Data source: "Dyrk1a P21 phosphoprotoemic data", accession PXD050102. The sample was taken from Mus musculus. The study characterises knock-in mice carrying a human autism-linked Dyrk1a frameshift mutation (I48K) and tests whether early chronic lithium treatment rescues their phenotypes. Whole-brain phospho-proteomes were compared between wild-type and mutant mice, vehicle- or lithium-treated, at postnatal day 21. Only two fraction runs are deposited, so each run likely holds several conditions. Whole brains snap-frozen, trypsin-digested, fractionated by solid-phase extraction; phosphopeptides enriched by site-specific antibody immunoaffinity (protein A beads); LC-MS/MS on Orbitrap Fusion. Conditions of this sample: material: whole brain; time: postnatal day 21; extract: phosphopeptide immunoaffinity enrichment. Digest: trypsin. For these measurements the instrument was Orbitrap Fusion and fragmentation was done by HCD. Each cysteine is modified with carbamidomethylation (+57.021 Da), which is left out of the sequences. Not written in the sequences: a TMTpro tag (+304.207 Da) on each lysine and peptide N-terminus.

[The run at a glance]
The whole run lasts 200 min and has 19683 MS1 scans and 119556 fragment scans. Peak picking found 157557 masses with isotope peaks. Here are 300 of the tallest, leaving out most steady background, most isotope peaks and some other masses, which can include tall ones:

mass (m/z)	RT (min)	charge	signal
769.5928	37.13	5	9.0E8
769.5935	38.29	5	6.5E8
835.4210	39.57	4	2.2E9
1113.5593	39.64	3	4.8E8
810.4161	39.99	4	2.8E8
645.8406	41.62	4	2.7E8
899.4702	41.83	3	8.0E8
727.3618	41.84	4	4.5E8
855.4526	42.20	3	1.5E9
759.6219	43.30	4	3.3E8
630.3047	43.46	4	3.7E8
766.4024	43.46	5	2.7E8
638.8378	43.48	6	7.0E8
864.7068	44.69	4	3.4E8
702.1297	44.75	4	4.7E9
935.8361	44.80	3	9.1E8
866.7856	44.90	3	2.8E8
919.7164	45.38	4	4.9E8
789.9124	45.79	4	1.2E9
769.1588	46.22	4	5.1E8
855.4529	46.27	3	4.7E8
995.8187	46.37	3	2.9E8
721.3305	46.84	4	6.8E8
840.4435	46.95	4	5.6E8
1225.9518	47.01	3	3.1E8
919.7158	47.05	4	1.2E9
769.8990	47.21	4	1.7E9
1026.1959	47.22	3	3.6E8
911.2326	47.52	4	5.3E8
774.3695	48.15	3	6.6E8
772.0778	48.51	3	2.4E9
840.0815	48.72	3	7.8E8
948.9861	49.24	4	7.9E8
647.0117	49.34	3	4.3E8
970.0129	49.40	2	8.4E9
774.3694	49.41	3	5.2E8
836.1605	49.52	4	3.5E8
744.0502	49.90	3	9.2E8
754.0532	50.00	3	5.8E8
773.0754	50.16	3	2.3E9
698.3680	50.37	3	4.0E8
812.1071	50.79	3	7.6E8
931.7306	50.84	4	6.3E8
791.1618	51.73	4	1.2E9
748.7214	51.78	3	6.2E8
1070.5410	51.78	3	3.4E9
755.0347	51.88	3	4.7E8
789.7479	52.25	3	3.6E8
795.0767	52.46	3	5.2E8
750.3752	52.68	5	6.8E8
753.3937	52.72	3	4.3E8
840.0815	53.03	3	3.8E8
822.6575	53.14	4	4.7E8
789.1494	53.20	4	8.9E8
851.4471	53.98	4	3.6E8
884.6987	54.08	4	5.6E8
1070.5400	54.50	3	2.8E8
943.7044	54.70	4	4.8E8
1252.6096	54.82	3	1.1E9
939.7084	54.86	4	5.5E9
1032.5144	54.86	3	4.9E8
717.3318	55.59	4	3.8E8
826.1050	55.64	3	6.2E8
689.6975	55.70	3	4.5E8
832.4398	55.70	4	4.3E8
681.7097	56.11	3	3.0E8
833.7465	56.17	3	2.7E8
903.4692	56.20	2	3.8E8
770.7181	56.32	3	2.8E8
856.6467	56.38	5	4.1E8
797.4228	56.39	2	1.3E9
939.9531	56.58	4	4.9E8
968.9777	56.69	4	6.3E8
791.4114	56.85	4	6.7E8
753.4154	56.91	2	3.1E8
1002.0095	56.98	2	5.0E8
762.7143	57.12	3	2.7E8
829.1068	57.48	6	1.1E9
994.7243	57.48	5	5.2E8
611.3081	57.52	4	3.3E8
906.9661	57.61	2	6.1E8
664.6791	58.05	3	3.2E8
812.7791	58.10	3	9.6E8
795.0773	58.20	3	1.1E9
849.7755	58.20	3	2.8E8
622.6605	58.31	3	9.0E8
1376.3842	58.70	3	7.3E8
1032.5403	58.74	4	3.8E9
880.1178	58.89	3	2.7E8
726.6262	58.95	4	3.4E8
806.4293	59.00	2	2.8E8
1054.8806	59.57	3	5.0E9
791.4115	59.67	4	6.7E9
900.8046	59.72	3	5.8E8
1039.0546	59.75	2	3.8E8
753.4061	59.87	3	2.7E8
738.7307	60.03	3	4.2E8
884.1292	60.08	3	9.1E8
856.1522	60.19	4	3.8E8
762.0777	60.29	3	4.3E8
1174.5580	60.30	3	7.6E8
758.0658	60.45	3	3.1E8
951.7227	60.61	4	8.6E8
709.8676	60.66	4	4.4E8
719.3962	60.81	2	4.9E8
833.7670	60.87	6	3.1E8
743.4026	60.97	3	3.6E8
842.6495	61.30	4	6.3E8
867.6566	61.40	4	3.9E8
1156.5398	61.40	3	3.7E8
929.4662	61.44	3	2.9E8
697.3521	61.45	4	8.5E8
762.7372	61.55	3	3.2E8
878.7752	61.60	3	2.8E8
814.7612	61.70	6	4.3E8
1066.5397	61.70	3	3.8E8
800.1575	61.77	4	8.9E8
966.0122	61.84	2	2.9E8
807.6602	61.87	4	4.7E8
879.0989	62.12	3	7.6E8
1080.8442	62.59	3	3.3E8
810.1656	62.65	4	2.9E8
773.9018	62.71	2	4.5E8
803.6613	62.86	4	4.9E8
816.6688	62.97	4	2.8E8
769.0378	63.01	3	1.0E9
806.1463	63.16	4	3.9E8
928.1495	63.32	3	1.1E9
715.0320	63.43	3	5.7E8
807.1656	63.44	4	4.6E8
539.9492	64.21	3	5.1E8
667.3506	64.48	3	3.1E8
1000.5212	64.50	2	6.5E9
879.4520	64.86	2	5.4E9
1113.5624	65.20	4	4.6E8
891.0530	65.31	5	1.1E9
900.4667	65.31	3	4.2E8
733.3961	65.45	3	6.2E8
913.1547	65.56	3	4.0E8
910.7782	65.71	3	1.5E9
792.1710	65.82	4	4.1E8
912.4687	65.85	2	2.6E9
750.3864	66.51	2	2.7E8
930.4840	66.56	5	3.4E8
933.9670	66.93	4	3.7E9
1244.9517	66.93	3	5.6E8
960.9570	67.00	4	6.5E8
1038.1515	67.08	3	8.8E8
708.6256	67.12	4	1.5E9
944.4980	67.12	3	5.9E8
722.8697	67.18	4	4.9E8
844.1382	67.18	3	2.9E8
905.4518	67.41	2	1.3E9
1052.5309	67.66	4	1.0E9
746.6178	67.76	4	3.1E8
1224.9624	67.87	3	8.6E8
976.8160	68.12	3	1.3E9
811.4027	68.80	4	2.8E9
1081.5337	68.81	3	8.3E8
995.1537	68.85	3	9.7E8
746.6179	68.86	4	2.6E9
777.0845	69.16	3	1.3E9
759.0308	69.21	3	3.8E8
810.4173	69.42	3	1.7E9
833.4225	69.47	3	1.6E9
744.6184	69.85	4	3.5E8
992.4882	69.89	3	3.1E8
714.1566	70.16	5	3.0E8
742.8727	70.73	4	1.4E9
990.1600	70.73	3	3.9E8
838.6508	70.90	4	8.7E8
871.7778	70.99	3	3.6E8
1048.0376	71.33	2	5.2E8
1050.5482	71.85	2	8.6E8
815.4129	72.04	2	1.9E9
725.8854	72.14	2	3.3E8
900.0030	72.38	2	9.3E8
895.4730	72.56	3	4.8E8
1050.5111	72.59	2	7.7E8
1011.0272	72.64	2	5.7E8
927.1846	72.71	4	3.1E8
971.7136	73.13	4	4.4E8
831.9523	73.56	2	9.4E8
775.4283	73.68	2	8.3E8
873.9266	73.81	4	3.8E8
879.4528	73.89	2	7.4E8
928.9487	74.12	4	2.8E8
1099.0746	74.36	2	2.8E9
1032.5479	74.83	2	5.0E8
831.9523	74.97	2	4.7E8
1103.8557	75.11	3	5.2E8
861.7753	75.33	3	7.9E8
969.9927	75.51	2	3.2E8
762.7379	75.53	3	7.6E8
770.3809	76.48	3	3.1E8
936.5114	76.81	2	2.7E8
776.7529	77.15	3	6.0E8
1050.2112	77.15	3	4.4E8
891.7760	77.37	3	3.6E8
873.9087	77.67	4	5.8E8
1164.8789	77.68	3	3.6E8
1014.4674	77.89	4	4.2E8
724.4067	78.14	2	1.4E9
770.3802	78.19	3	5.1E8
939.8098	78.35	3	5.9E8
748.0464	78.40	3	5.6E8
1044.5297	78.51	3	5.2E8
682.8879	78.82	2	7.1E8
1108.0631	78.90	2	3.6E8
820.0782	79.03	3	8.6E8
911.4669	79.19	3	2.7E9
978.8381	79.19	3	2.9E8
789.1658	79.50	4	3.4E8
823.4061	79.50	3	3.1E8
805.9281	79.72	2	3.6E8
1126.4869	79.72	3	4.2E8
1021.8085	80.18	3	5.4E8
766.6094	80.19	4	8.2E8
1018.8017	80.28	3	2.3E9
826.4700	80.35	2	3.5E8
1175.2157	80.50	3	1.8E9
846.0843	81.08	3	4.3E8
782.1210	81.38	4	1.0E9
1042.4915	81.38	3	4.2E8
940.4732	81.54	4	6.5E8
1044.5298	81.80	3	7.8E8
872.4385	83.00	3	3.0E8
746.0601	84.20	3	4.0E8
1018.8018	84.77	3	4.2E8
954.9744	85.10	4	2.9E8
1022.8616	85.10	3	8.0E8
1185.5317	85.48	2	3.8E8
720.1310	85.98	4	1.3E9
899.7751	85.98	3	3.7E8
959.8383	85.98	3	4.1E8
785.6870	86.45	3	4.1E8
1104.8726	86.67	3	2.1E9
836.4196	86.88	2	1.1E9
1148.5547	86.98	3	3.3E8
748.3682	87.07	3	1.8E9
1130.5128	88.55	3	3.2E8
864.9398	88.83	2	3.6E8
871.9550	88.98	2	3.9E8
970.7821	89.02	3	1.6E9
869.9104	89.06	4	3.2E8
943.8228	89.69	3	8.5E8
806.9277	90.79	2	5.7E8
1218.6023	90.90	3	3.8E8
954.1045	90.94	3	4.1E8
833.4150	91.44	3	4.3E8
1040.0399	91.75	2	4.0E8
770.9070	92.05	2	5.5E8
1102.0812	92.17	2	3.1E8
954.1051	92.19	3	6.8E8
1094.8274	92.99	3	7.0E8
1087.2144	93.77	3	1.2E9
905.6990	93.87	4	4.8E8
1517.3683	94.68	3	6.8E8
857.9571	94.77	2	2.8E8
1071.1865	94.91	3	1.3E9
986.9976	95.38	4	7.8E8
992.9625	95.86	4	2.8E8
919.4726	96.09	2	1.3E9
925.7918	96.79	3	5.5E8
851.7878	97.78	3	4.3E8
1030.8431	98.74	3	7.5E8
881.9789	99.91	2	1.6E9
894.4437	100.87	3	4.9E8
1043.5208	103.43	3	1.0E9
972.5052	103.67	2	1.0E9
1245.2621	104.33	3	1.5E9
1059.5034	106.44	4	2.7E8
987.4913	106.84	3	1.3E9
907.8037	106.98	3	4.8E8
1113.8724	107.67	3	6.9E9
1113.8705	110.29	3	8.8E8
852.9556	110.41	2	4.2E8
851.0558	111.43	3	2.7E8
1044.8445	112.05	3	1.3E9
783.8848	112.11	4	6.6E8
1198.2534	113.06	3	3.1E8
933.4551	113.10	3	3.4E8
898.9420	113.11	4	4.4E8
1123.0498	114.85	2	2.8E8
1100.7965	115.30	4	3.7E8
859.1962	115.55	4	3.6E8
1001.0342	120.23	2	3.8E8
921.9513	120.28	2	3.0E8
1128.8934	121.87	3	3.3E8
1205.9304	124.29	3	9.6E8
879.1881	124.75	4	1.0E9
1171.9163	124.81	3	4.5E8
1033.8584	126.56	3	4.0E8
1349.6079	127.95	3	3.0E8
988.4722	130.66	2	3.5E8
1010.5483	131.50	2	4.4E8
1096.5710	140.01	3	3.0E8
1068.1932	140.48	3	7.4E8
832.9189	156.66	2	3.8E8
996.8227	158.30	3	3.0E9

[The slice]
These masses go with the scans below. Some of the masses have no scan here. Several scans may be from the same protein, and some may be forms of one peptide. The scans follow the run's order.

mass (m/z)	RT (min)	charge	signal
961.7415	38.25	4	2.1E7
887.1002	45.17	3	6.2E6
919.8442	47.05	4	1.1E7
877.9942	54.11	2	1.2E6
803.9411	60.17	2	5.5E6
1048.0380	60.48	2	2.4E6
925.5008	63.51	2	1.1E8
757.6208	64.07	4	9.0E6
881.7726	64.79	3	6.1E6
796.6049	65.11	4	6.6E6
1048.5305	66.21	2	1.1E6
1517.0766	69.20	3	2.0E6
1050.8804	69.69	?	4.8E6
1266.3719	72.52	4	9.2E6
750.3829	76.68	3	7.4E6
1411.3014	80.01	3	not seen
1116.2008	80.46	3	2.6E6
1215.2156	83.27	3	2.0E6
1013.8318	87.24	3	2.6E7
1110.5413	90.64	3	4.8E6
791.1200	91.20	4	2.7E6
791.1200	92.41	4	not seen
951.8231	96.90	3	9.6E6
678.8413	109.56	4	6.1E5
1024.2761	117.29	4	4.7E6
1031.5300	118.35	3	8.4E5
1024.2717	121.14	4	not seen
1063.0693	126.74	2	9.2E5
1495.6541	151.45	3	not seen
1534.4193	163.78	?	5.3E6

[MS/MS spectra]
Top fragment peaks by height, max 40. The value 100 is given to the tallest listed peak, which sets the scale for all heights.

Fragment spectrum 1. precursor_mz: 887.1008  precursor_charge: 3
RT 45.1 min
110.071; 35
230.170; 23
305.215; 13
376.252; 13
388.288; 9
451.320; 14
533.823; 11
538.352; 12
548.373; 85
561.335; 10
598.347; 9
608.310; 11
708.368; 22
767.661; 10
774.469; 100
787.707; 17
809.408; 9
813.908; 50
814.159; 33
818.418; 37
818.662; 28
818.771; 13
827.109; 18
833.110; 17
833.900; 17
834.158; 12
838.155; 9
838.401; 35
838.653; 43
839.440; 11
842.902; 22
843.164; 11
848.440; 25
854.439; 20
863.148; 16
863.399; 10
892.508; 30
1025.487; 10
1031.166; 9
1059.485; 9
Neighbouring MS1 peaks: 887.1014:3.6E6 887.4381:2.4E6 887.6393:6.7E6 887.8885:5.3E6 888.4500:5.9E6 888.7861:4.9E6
Peptide candidates:
* AQGM(ox)PT(ph)LTSTSSEGHPEPK - 25%
* AQGM(ox)PTLTSTSS(ph)EGHPEPK - 20%
* AQGM(ox)PTLTSTS(ph)SEGHPEPK - 15%
* AQGM(ox)PTLTS(ph)TSSEGHPEPK - 15%
These differ only in where the modification sits.
Annotation, assuming the first:
y4: 774.47
y2: 548.37
H immonium: 110.07
b4: 708.37
precursor-H3PO4³⁺: 854.44
y1: 451.32
cleaved tag: 305.22
b1: 376.25
b3: 561.34

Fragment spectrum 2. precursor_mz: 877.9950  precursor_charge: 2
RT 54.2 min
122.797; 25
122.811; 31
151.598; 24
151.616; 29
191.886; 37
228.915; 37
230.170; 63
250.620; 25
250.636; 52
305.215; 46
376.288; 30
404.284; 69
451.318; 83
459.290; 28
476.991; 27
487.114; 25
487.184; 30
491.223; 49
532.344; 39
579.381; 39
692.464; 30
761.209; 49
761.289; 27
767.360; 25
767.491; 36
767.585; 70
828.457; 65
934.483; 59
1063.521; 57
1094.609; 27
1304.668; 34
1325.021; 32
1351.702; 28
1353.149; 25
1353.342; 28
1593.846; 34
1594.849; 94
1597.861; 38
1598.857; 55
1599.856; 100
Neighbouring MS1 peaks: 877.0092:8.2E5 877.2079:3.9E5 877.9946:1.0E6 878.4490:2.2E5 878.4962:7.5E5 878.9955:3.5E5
Peptide candidates:
* VQESADELQK - 99%
Annotation:
y1: 451.32
b1: 404.28
b6: 934.48
b7: 1063.52
cleaved tag: 305.22
b2: 532.34
y2: 579.38
b9: 1304.67
a1: 376.29
y3: 692.46
y9: 1351.70
y7: 1094.61

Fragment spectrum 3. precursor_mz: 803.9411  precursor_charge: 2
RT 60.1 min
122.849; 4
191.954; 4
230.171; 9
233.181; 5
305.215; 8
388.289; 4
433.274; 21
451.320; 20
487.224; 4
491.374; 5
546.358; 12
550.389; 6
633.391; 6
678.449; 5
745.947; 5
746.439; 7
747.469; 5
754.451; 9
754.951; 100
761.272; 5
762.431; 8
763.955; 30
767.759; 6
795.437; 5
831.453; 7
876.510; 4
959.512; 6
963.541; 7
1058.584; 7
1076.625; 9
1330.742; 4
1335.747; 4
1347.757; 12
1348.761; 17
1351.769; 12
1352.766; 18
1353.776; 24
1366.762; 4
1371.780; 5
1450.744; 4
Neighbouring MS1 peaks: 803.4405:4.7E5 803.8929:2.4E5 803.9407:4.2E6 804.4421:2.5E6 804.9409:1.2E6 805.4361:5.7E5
Peptide candidates:
* QLSES(ph)QVK - 99%
Annotation:
precursor-H3PO4²⁺: 754.95
b1: 433.27
y1: 451.32
b2: 546.36
y7-H3PO4: 1076.63
b4: 762.43
cleaved tag: 305.22
b7-H3PO4: 1058.58
y6-H3PO4: 963.54
b5-H3PO4: 831.45
b3: 633.39
y2: 550.39
b6-H3PO4: 959.51
y3: 678.45
y4-H3PO4: 747.47
y5-H3PO4: 876.51

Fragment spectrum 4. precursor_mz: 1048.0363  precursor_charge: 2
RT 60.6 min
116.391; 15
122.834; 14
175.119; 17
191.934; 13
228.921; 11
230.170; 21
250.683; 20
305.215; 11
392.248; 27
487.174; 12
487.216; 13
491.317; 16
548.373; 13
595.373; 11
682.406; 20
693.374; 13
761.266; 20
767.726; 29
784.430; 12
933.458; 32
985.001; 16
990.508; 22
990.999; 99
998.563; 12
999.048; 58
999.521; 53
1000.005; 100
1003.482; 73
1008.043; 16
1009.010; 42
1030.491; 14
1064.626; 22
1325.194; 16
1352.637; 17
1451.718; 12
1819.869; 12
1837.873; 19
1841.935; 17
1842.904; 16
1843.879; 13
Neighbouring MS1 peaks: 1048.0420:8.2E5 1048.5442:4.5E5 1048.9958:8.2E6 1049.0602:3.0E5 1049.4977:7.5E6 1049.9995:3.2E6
Peptide candidates:
* SSVDNGS(ph)PTALSGSK - 90%
Annotation:
precursor-H3PO4²⁺: 999.05
b7-H3PO4: 933.46
b1: 392.25
y8: 1064.63
y4: 682.41
b4: 693.37
cleaved tag: 305.22
y3: 595.37

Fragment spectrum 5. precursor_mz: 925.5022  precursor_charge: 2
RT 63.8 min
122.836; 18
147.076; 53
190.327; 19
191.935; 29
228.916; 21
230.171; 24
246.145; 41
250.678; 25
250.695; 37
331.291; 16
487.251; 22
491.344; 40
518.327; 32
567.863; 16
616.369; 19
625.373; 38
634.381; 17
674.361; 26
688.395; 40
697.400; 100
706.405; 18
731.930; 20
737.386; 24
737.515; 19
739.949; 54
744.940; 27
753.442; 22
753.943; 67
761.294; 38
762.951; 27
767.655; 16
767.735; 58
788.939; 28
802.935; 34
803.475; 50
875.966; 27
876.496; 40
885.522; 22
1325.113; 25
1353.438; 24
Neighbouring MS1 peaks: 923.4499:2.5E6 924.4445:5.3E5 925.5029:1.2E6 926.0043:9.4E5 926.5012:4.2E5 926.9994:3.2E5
Peptide candidates:
* KQTS(ph)VDSGIVQ - 65%
* KQT(ph)SVDSGIVQ - 25%
These differ only in where the modification sits.
Annotation, assuming the first:
b8-H3PO4²⁺: 697.40
b9-H3PO4²⁺: 753.94
y1: 147.08
b10-H3PO4²⁺: 803.48
y2: 246.15
b6-H3PO4²⁺: 625.37
b9²⁺: 802.94
b6²⁺: 674.36
b8-H2O²⁺: 737.39
b1: 737.52
b5-H3PO4²⁺: 567.86

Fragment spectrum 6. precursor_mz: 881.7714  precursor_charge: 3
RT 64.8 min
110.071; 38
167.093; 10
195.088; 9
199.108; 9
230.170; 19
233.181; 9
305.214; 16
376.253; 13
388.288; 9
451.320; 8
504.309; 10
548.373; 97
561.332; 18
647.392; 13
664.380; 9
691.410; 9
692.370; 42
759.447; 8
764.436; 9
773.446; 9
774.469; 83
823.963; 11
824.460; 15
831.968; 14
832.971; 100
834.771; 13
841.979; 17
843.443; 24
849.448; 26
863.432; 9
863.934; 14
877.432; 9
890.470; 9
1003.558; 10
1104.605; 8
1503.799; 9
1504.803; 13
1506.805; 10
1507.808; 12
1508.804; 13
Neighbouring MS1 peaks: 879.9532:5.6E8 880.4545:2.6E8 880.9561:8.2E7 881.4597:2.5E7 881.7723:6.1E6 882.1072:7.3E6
Peptide candidates:
* AQGMPTLTSTSS(ph)EGHPEPK - 30%
* AQGMPTLTSTS(ph)SEGHPEPK - 25%
* AQGMPTLTS(ph)TSSEGHPEPK - 25%
* AQGMPTLTST(ph)SSEGHPEPK - 15%
These differ only in where the modification sits.
Annotation, assuming the first:
y2: 548.37
y4: 774.47
b4: 692.37
H immonium: 110.07
b3: 561.33
cleaved tag: 305.21
b1: 376.25
b2: 504.31
b7: 1003.56
internal GH-CO: 167.09
internal GH: 195.09
internal PT: 199.11
b6: 890.47
a4: 664.38
b8: 1104.61
y1: 451.32

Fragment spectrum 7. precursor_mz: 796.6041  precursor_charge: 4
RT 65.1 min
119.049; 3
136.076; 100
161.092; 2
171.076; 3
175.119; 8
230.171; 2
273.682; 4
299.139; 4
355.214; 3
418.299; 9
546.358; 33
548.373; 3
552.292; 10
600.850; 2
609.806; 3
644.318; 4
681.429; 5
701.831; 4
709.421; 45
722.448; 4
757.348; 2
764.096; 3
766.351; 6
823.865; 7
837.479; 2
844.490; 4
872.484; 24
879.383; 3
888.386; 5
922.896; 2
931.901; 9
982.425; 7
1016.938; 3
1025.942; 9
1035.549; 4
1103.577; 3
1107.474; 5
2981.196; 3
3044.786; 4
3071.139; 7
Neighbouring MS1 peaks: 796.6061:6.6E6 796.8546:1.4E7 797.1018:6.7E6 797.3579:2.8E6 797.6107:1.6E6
Peptide candidates:
* LQYYYSTSEDEDS(ph)DHEDKDR - 99%
Annotation:
Y immonium: 136.08
b3: 709.42
b2: 546.36
b4: 872.48
y6²⁺: 552.29
y15-H3PO4²⁺: 1025.94
b1: 418.30
y13-H3PO4²⁺: 931.90
y1: 175.12
y14-H3PO4²⁺: 982.43
y11-H3PO4²⁺: 823.87
y10-H3PO4²⁺: 766.35
a3: 681.43
y12-H3PO4²⁺: 888.39
y16-H3PO4²⁺: 1107.47
y9-H3PO4²⁺: 701.83
b5: 1035.55
y8-H3PO4²⁺: 644.32
a4: 844.49
y3: 722.45
y6: 1103.58
y7²⁺: 609.81
y4: 837.48

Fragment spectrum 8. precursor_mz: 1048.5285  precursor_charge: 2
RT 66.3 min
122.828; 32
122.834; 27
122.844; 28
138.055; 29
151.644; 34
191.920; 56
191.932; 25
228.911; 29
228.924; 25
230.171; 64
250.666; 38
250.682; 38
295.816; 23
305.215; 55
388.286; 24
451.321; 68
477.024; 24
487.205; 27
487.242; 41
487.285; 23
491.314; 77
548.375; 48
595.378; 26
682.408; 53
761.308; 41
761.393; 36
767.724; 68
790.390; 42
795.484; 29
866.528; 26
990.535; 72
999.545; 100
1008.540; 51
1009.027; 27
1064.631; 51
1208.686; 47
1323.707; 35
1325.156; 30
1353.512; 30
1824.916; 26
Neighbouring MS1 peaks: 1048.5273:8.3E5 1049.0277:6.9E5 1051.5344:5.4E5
Against scan 4, the neutral mass is about 0.98 Da heavier. The peaks in common include that scan's y3, y4 and y8.
Peptide candidates:
* S(ph)SVDN(deam)GSPTALSGSK - 90%
Annotation:
precursor-H3PO4²⁺: 999.55
y1: 451.32
cleaved tag: 305.22
y4: 682.41
y8: 1064.63
y10: 1208.69
b5-H3PO4: 790.39
y11: 1323.71
y6: 866.53
y3: 595.38

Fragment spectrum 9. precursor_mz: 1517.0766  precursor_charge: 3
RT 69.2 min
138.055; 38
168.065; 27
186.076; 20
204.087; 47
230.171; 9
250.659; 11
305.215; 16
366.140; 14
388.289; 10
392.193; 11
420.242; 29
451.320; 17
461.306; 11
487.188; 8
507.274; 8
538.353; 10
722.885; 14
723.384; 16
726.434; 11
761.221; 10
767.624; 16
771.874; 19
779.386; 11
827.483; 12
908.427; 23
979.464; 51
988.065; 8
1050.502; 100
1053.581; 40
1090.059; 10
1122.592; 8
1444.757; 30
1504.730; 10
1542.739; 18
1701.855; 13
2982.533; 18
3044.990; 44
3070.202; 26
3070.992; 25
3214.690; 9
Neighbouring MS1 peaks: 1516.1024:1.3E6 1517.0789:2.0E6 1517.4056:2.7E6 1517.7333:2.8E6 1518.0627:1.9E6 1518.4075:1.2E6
Peptide candidates:
* DSSGQEAAPGPESPSSEDIATCPKPPQS(ph)PETSTSK - 90%
Annotation:
b8: 1050.50
b7: 979.46
y7: 1053.58
y11-H3PO4: 1444.76
b1: 420.24
b6: 908.43
y11²⁺: 771.87
y11: 1542.74
y1: 451.32
cleaved tag: 305.22
y11-H3PO4²⁺ isotope: 723.38
y11-H3PO4²⁺: 722.89
y5: 827.48
b5: 779.39
y4: 726.43
y2: 538.35
b2: 507.27
y8-H3PO4: 1122.59

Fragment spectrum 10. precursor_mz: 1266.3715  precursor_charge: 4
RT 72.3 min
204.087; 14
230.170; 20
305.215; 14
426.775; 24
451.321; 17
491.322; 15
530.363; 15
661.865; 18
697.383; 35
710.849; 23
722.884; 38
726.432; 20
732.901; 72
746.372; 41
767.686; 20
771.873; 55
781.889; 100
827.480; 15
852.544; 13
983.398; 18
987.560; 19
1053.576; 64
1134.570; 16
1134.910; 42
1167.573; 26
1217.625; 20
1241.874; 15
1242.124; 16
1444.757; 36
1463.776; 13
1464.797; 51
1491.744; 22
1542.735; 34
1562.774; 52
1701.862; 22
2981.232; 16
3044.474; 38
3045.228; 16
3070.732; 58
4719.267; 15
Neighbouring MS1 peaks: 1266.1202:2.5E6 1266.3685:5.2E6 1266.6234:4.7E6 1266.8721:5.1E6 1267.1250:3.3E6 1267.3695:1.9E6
Peptide candidates:
* KDSS(ph)GQEAAPGPESPSSEDIATCPKPPQS(ph)PETSTSK via the M+1 peak - 60%
* KDS(ph)SGQEAAPGPESPSSEDIATCPKPPQS(ph)PETSTSK via the M+1 peak - 30%
These differ only in where the modification sits.
Annotation, assuming the first:
b9²⁺: 781.89
b9-H3PO4²⁺: 732.90
y7: 1053.58
y11²⁺: 771.87
b9: 1562.77
b9-H3PO4: 1464.80
b8²⁺: 746.37
y11-H3PO4²⁺: 722.88
y11-H3PO4: 1444.76
b8-H3PO4²⁺: 697.38
y11: 1542.74
b2²⁺: 426.78
b7²⁺: 710.85
b8: 1491.74
y4: 726.43
y13-H3PO4²⁺: 987.56
b7-H3PO4²⁺: 661.87
y1: 451.32
internal PK: 530.36
y5: 827.48
cleaved tag: 305.22
b2: 852.54

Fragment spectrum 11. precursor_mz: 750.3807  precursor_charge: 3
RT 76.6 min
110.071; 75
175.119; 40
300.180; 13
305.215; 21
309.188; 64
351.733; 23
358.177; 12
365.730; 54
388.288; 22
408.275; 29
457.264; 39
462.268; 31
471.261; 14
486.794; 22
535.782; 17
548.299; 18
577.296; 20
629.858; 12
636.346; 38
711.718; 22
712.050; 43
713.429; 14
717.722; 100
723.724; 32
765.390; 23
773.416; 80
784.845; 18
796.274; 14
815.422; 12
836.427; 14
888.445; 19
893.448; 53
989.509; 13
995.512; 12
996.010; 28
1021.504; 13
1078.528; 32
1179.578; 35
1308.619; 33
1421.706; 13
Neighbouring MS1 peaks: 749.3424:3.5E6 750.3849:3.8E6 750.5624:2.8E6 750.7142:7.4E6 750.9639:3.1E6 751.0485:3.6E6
Peptide candidates:
* RSS(ph)LIETGQGAEGGFSLR - 75%
* RS(ph)SLIETGQGAEGGFSLR - 25%
These differ only in where the modification sits.
Annotation, assuming the first:
precursor-H3PO4³⁺: 717.72
b3-H3PO4²⁺: 309.19
b4-H3PO4²⁺: 365.73
y9: 893.45
y1: 175.12
internal LIET: 457.26
y6: 636.35
y12: 1179.58
y13: 1308.62
y11: 1078.53
y7: 765.39
b6-H3PO4²⁺: 486.79
cleaved tag: 305.22
b7-H2O²⁺: 577.30
b6²⁺: 535.78
b5²⁺: 471.26
y8: 836.43
y14: 1421.71
y10: 1021.50
b3²⁺: 358.18
b14-H3PO4²⁺: 815.42
b9-H3PO4²⁺: 629.86

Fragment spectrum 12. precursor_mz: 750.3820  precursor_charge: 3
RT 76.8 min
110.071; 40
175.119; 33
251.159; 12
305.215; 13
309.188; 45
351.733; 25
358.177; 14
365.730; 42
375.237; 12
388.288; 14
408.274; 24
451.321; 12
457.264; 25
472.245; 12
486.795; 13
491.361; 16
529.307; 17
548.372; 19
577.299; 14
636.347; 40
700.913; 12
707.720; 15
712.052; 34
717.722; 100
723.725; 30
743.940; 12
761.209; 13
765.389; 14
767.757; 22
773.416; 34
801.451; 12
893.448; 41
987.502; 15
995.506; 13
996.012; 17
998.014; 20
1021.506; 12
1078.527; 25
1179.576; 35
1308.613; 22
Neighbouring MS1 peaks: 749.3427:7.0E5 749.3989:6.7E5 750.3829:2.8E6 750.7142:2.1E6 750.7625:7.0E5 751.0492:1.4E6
Peptide candidates:
* RSS(ph)LIETGQGAEGGFSLR - 85%
* RS(ph)SLIETGQGAEGGFSLR - 15%
These differ only in where the modification sits.
Annotation, assuming the first:
precursor-H3PO4³⁺: 717.72
b3-H3PO4²⁺: 309.19
b4-H3PO4²⁺: 365.73
y9: 893.45
y6: 636.35
y12: 1179.58
y1: 175.12
y11: 1078.53
internal LIET: 457.26
y13: 1308.61
b3²⁺: 358.18
y7: 765.39
b7-H2O²⁺: 577.30
b6-H3PO4²⁺: 486.80
cleaved tag: 305.22
y10: 1021.51
y3: 375.24

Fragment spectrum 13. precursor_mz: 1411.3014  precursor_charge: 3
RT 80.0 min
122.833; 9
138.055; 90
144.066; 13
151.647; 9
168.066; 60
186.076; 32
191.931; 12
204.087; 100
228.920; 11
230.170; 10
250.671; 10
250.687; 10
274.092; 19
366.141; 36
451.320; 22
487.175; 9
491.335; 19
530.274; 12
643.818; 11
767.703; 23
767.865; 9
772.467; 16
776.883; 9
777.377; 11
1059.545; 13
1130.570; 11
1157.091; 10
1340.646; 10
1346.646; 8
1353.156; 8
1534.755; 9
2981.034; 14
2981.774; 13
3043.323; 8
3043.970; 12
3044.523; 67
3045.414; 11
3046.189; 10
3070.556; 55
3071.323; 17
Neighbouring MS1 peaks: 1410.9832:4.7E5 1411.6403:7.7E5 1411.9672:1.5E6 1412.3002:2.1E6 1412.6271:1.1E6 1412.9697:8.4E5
Peptide candidates: no confident match

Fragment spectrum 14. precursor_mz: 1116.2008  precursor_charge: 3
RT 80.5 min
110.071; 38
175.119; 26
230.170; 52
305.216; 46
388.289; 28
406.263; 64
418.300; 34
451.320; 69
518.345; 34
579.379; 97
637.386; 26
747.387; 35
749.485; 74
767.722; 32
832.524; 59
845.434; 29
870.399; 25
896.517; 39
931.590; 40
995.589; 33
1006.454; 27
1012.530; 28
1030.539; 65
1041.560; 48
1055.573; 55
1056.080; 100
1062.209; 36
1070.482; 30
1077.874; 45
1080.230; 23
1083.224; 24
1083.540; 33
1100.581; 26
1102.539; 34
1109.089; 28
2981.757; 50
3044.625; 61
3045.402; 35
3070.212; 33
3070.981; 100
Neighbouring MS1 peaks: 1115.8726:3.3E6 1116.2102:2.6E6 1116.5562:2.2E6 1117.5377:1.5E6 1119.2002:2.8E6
Peptide candidates:
* LNES(ph)DEQHQENEGTNQLVM(ox)GIQK via the M+1 peak - 98%
Annotation:
y2: 579.38
y4: 749.49
y1: 451.32
y5-CH4SO: 832.52
cleaved tag: 305.22
y6-CH4SO: 931.59
y5: 896.52
H immonium: 110.07
b1: 418.30
b7-H3PO4: 1102.54
y6: 995.59
b16-H3PO4²⁺: 1070.48
b5-H3PO4: 845.43
b15-H3PO4²⁺: 1006.45
b12-H3PO4²⁺: 870.40

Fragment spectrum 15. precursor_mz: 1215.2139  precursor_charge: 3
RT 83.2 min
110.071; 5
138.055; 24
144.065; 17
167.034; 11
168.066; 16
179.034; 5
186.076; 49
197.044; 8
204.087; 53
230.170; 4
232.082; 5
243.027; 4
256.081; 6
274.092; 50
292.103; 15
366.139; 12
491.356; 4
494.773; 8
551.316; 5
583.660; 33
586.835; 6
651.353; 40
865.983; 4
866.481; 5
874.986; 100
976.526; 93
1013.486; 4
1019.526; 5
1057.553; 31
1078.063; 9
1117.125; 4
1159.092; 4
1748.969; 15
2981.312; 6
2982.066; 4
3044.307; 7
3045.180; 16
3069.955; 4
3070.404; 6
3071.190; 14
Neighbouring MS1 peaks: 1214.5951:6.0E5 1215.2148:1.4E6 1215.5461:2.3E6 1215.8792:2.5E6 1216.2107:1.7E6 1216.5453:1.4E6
Peptide candidates: no peptide assigned

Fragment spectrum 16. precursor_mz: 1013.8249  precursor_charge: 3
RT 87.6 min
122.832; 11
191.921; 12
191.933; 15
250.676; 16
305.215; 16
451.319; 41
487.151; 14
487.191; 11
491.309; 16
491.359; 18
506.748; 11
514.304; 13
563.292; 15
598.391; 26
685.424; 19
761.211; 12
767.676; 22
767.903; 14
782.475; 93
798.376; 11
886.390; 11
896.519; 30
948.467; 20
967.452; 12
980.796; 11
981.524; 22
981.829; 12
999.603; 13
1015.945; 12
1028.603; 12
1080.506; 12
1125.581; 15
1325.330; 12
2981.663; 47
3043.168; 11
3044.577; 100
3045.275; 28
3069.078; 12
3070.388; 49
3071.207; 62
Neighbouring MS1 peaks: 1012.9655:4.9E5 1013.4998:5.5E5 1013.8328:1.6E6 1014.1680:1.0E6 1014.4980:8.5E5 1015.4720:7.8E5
Peptide candidates:
* RQS(ph)QQLPEEDCM(ox)QLNPSFK - 99%
Annotation:
y4: 782.48
y1: 451.32
y5: 896.52
y2: 598.39
y3: 685.42
cleaved tag: 305.22
b6: 1125.58
b6²⁺: 563.29
b6-H3PO4²⁺: 514.30
b15-H3PO4²⁺: 1080.51
b13²⁺: 1015.95
b10²⁺: 798.38
b5²⁺: 506.75

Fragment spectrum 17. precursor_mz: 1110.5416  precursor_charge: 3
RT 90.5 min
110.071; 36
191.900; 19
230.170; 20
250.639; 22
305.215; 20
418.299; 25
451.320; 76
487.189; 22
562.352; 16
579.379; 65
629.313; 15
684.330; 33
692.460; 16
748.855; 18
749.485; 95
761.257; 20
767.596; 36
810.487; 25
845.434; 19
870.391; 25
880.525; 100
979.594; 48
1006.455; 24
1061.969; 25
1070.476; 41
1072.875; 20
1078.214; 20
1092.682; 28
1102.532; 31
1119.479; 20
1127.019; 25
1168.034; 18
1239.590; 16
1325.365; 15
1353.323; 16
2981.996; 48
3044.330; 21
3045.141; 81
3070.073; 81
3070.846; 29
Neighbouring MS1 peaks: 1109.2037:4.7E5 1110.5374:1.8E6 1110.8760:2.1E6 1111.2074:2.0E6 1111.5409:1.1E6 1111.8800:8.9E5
Peptide candidates:
* LNES(ph)DEQHQENEGTNQLVMGIQK - 99%
Annotation:
y5: 880.53
y4: 749.49
y1: 451.32
y2: 579.38
y6: 979.59
b16-H3PO4²⁺: 1070.48
H immonium: 110.07
b9-H3PO4²⁺: 684.33
b7-H3PO4: 1102.53
y7: 1092.68
b1: 418.30
b17-H3PO4²⁺: 1127.02
b12-H3PO4²⁺: 870.39
b15-H3PO4²⁺: 1006.46
cleaved tag: 305.22
b5-H3PO4: 845.43
b10-H3PO4²⁺: 748.86
b8-H3PO4: 1239.59
y2-NH3: 562.35
y3: 692.46

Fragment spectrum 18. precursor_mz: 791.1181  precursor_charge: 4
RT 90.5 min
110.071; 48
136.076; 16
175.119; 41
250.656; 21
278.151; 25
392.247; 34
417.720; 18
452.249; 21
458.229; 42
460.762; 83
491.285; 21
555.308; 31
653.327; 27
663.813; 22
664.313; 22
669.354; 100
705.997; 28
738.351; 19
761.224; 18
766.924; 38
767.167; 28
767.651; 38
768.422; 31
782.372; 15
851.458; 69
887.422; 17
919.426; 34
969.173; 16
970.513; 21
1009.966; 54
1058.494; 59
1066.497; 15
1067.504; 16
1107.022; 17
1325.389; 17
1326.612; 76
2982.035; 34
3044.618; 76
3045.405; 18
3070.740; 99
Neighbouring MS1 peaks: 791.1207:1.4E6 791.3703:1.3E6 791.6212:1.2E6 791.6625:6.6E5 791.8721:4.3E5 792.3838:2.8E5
Peptide candidates:
* SYNVT(ph)PPPIEESHPYFHEIYSDR - 99%
Annotation:
b3: 669.35
y10: 1326.61
b5-H3PO4: 851.46
y17²⁺: 1058.49
y16²⁺: 1009.97
H immonium: 110.07
y1: 175.12
b1: 392.25
y7: 919.43
b2: 555.31
b4: 768.42
y17³⁺: 706.00
y5: 653.33
y10²⁺ isotope: 664.31
y10²⁺: 663.81
y18³⁺: 738.35
y18²⁺: 1107.02
y8 isotope: 1067.50
Y immonium: 136.08
y6: 782.37
y8: 1066.50

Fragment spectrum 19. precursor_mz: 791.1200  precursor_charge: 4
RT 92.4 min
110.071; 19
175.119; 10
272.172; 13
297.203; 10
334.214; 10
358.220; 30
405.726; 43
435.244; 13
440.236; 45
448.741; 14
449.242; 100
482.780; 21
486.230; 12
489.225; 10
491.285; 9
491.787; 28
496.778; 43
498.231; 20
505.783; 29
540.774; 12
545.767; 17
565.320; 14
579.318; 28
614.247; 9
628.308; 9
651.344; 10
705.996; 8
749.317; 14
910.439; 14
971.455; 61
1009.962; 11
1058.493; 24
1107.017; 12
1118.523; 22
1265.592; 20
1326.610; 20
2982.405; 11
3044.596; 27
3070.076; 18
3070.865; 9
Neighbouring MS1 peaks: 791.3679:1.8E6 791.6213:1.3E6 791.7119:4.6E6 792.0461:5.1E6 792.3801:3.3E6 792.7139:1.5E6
Same precursor as scan 18, but 2 min later. A modification may sit on another residue here, which would move the fragments between the two sites. Shared peaks include that scan's y1, y10, y16²⁺, y17²⁺, y17³⁺ and y18²⁺.
Peptide candidates:
* S(ph)YNVTPPPIEESHPYFHEIYSDR - 55%
* SY(ph)NVTPPPIEESHPYFHEIYSDR - 35%
These differ only in where the modification sits.
Annotation, assuming the first:
y17²⁺: 1058.49
y10: 1326.61
H immonium: 110.07
b3: 749.32
y18²⁺: 1107.02
y16²⁺: 1009.96
y1: 175.12
b3-H3PO4: 651.34
y17³⁺: 706.00

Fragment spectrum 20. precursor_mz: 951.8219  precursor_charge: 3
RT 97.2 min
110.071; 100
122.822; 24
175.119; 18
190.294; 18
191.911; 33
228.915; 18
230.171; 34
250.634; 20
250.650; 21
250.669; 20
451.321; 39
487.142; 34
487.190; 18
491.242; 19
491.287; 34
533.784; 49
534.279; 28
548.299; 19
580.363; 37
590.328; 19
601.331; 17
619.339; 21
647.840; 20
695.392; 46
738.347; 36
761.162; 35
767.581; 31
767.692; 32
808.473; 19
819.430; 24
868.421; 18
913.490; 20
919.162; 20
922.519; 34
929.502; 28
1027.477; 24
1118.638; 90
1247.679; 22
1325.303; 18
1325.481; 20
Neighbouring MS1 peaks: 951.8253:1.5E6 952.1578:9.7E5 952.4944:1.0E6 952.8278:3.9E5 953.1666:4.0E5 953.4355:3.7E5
Peptide candidates:
* S(ph)SSAPNVHIN(deam)TIEPVNIDEK - 90%
Annotation:
H immonium: 110.07
y7: 1118.64
b8-H3PO4²⁺: 533.78
y3: 695.39
y1: 451.32
y2: 580.36
b11-H2O²⁺: 738.35
y5: 922.52
b7-H3PO4: 929.50
b7: 1027.48
b13-H3PO4²⁺: 819.43
y8: 1247.68
b4-H3PO4: 619.34
precursor-H3PO4³⁺: 919.16
b10-H3PO4²⁺: 647.84
b3-H3PO4: 548.30
b9-H3PO4²⁺: 590.33
y4: 808.47
b13²⁺: 868.42

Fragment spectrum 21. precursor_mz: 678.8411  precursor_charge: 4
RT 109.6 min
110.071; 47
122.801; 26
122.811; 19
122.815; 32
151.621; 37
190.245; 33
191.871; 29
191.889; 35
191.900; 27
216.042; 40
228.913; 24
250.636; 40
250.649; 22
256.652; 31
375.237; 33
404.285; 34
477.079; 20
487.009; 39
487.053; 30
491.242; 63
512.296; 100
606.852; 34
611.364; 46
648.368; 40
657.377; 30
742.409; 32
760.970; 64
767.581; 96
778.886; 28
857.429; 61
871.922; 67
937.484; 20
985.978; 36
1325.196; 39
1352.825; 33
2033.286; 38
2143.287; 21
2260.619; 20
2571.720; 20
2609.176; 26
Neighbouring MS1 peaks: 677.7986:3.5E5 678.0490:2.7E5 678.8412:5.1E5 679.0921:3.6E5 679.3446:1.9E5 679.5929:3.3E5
Peptide candidates:
* VPRPEDTLTY(ph)ADLDMVHLSR - 98%
Annotation:
y4: 512.30
b12²⁺: 871.92
y7: 857.43
H immonium: 110.07
y5: 611.36
b9-H2O²⁺: 648.37
Y(ph) immonium: 216.04
b14²⁺: 985.98
b1: 404.29
b8²⁺: 606.85
y3: 375.24
y6: 742.41
y4²⁺: 256.65
b9²⁺: 657.38
b10²⁺: 778.89

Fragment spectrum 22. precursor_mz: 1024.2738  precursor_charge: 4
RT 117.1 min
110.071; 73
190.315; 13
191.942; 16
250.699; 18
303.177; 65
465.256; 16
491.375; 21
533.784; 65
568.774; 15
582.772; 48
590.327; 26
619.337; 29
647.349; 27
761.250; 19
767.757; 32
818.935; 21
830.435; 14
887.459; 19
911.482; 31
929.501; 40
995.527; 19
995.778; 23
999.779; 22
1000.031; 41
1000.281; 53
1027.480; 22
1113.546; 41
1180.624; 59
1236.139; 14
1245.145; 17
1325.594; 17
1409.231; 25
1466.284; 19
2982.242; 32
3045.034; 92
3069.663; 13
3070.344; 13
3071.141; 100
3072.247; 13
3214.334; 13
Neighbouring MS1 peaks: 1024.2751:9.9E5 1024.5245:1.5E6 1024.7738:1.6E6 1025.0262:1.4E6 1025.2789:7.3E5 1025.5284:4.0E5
Peptide candidates:
* SSS(ph)APNVHINTIEPVNIDEKFPEVELQDQR - 45%
* S(ph)SSAPNVHINTIEPVNIDEKFPEVELQDQR - 25%
* SS(ph)SAPNVHINTIEPVNIDEKFPEVELQDQR - 20%
These differ only in where the modification sits.
Annotation, assuming the first:
H immonium: 110.07
b8-H3PO4²⁺: 533.78
y2: 303.18
y17²⁺: 1180.62
precursor-H3PO4⁴⁺ 2nd isotope: 1000.28
b8²⁺: 582.77
precursor-H3PO4⁴⁺ isotope: 1000.03
y9: 1113.55
b7-H3PO4: 929.50
y12²⁺: 911.48
b4-H3PO4: 619.34
b10-H3PO4²⁺: 647.35
b9-H3PO4²⁺: 590.33
y21²⁺: 1409.23
precursor-H3PO4⁴⁺: 999.78
b7: 1027.48
b13-H3PO4²⁺: 818.94
y7: 887.46
y18²⁺: 1245.15
y18³⁺: 830.44
y18-H2O²⁺: 1236.14

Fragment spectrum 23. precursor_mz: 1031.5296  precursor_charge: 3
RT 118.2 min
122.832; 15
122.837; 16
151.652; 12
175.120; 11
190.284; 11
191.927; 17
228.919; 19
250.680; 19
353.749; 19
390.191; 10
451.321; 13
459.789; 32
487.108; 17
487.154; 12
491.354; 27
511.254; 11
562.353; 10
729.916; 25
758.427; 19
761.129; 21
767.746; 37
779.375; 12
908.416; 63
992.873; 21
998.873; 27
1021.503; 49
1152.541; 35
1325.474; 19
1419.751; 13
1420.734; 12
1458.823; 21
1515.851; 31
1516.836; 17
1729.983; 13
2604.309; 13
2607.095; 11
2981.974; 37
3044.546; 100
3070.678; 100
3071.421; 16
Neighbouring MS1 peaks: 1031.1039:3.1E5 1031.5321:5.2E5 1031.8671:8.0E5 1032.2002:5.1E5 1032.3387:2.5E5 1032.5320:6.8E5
Peptide candidates:
* ESEEEIMLTLGPSSSLS(ph)PDKVR - 50%
* ESEEEIMLTLGPSSS(ph)LSPDKVR - 15%
* ESEEEIMLTLGPS(ph)SSLSPDKVR - 10%
* ESEEEIMLTLGPSS(ph)SLSPDKVR - 10%
These differ only in where the modification sits.
Annotation, assuming the first:
b5: 908.42
b6: 1021.50
b7: 1152.54
y5²⁺: 459.79
y12-H3PO4: 1515.85
precursor-H3PO4³⁺: 998.87
y11-H3PO4²⁺: 729.92
y11-H3PO4: 1458.82
y12-H3PO4²⁺: 758.43
y3²⁺: 353.75
y14-H3PO4: 1729.98
b4: 779.38
y1: 175.12

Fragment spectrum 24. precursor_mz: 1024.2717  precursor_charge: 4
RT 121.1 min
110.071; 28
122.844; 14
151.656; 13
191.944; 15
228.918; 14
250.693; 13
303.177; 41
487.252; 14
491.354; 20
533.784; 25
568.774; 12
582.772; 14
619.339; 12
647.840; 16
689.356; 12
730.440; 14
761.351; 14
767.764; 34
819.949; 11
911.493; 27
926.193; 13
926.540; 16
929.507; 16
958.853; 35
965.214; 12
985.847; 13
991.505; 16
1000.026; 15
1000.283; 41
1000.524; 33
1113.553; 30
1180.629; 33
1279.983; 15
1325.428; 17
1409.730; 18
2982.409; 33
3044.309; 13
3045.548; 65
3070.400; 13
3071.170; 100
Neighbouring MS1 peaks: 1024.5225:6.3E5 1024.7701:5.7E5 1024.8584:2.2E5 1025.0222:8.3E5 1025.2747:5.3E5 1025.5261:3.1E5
Peptide candidates:
* SSS(ph)APNVHINTIEPVNIDEKFPEVELQDQR - 30%
* SS(ph)SAPNVHINTIEPVNIDEKFPEVELQDQR - 20%
* S(ph)SSAPNVHINTIEPVNIDEKFPEVELQDQR - 10%
These differ only in where the modification sits.
Annotation, assuming the first:
y2: 303.18
y17²⁺: 1180.63
y9: 1113.55
H immonium: 110.07
y12²⁺: 911.49
b8-H3PO4²⁺: 533.78
b7-H3PO4: 929.51
b8²⁺: 582.77
b4-H3PO4: 619.34

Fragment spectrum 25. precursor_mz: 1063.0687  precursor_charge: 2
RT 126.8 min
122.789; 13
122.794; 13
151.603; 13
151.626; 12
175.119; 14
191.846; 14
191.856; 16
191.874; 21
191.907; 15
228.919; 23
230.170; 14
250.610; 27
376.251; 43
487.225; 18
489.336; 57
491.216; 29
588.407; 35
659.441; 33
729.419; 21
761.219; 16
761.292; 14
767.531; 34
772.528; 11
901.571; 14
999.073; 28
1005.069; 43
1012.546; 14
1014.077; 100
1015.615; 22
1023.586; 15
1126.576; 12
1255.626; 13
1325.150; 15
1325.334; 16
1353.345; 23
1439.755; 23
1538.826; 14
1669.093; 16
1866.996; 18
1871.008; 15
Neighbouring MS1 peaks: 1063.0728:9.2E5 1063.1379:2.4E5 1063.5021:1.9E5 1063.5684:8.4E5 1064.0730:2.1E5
Peptide candidates:
* AIVAIENPADVSVISS(ph)R - 35%
* AIVAIENPADVS(ph)VISSR - 35%
* AIVAIENPADVSVIS(ph)SR - 25%
These differ only in where the modification sits.
Annotation, assuming the first:
precursor-H3PO4²⁺: 1014.08
b2: 489.34
b1: 376.25
b3: 588.41
b4: 659.44
y14-H3PO4: 1439.76
b7: 1015.62
y7-H3PO4: 729.42
y1: 175.12
y15-H3PO4: 1538.83
y10-H3PO4: 1012.55
b6: 901.57
y12-H3PO4: 1255.63
y11-H3PO4: 1126.58
b5: 772.53

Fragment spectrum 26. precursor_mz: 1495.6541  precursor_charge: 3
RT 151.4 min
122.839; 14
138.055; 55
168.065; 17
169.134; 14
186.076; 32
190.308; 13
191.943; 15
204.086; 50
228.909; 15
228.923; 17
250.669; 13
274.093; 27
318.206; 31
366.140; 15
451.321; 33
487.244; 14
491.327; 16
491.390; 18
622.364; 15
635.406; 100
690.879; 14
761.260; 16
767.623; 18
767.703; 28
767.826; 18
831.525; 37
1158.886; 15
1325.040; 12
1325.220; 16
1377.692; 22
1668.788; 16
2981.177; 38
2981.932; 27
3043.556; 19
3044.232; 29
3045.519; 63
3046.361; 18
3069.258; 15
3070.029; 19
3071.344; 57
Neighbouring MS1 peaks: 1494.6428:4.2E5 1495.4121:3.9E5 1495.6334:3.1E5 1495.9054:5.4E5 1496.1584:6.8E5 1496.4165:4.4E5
Peptide candidates: unknown

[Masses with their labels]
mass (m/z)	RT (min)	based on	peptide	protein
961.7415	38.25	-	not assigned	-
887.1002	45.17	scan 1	AQGM(ox)PT(ph)LTSTSSEGHPEPK (only a guess)	Ncan, if the peptide is right
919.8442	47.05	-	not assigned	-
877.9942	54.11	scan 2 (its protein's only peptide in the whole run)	VQESADELQK	Arf5 (rests on one peptide)
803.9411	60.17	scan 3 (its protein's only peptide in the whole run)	QLSES(ph)QVK	Ppp2ca (rests on one peptide)
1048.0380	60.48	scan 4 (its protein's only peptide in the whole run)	SSVDNGS(ph)PTALSGSK	Arhgap24 (rests on one peptide)
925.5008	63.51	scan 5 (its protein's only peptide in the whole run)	KQTS(ph)VDSGIVQ (site uncertain)	Dock1 (rests on one peptide)
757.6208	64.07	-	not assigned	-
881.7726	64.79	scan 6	AQGMPTLTSTSS(ph)EGHPEPK (site uncertain)	Ncan
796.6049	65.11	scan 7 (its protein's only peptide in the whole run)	LQYYYSTSEDEDS(ph)DHEDKDR	Pdcl (rests on one peptide)
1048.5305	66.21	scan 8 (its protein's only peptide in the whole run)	S(ph)SVDN(deam)GSPTALSGSK	Arhgap24 (rests on one peptide)
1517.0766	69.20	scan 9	DSSGQEAAPGPESPSSEDIATCPKPPQS(ph)PETSTSK	Rgs3
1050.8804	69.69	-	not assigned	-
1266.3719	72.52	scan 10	KDSS(ph)GQEAAPGPESPSSEDIATCPKPPQS(ph)PETSTSK via the M+1 peak (site uncertain)	Rgs3
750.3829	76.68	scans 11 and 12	RSS(ph)LIETGQGAEGGFSLR (site uncertain)	Rgs3
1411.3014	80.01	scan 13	not assigned	-
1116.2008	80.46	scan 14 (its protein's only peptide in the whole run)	LNES(ph)DEQHQENEGTNQLVM(ox)GIQK via the M+1 peak	Taf7 (rests on one peptide)
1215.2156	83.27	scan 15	not assigned	-
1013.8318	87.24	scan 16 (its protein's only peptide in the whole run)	RQS(ph)QQLPEEDCM(ox)QLNPSFK	Plpp7 (rests on one peptide)
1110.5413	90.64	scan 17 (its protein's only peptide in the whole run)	LNES(ph)DEQHQENEGTNQLVMGIQK	Taf7 (rests on one peptide)
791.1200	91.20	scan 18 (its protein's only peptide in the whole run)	SYNVT(ph)PPPIEESHPYFHEIYSDR	Bpgm (rests on one peptide)
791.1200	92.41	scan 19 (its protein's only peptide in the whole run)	S(ph)YNVTPPPIEESHPYFHEIYSDR (site uncertain)	Bpgm (rests on one peptide)
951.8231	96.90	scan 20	S(ph)SSAPNVHIN(deam)TIEPVNIDEK	Braf
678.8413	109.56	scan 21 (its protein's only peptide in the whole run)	VPRPEDTLTY(ph)ADLDMVHLSR	Sirpa (rests on one peptide)
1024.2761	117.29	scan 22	SSS(ph)APNVHINTIEPVNIDEKFPEVELQDQR (site uncertain)	Braf
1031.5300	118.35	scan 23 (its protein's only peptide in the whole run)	ESEEEIMLTLGPSSSLS(ph)PDKVR (site uncertain)	Unc13b (rests on one peptide)
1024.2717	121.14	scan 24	SSS(ph)APNVHINTIEPVNIDEKFPEVELQDQR (only a guess)	Braf, if the peptide is right
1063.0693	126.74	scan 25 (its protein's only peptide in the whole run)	AIVAIENPADVSVISS(ph)R (site uncertain)	Rpsa (rests on one peptide)
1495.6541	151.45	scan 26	not assigned	-
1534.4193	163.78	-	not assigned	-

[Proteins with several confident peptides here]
- Scans 9, 10, 11 and 12: 3 peptides of Regulator of G-protein signaling 3 (Rgs3, Q9DC04). These scans cover residues 498-533 and 684-701 of its 966 residues.
- Scans 20 and 22: 2 peptides of Isoform 1 of Serine/threonine-protein kinase B-raf (Braf, P28028-1). These scans cover residues 346-375 of its 804 residues. Scan 24 may belong here too.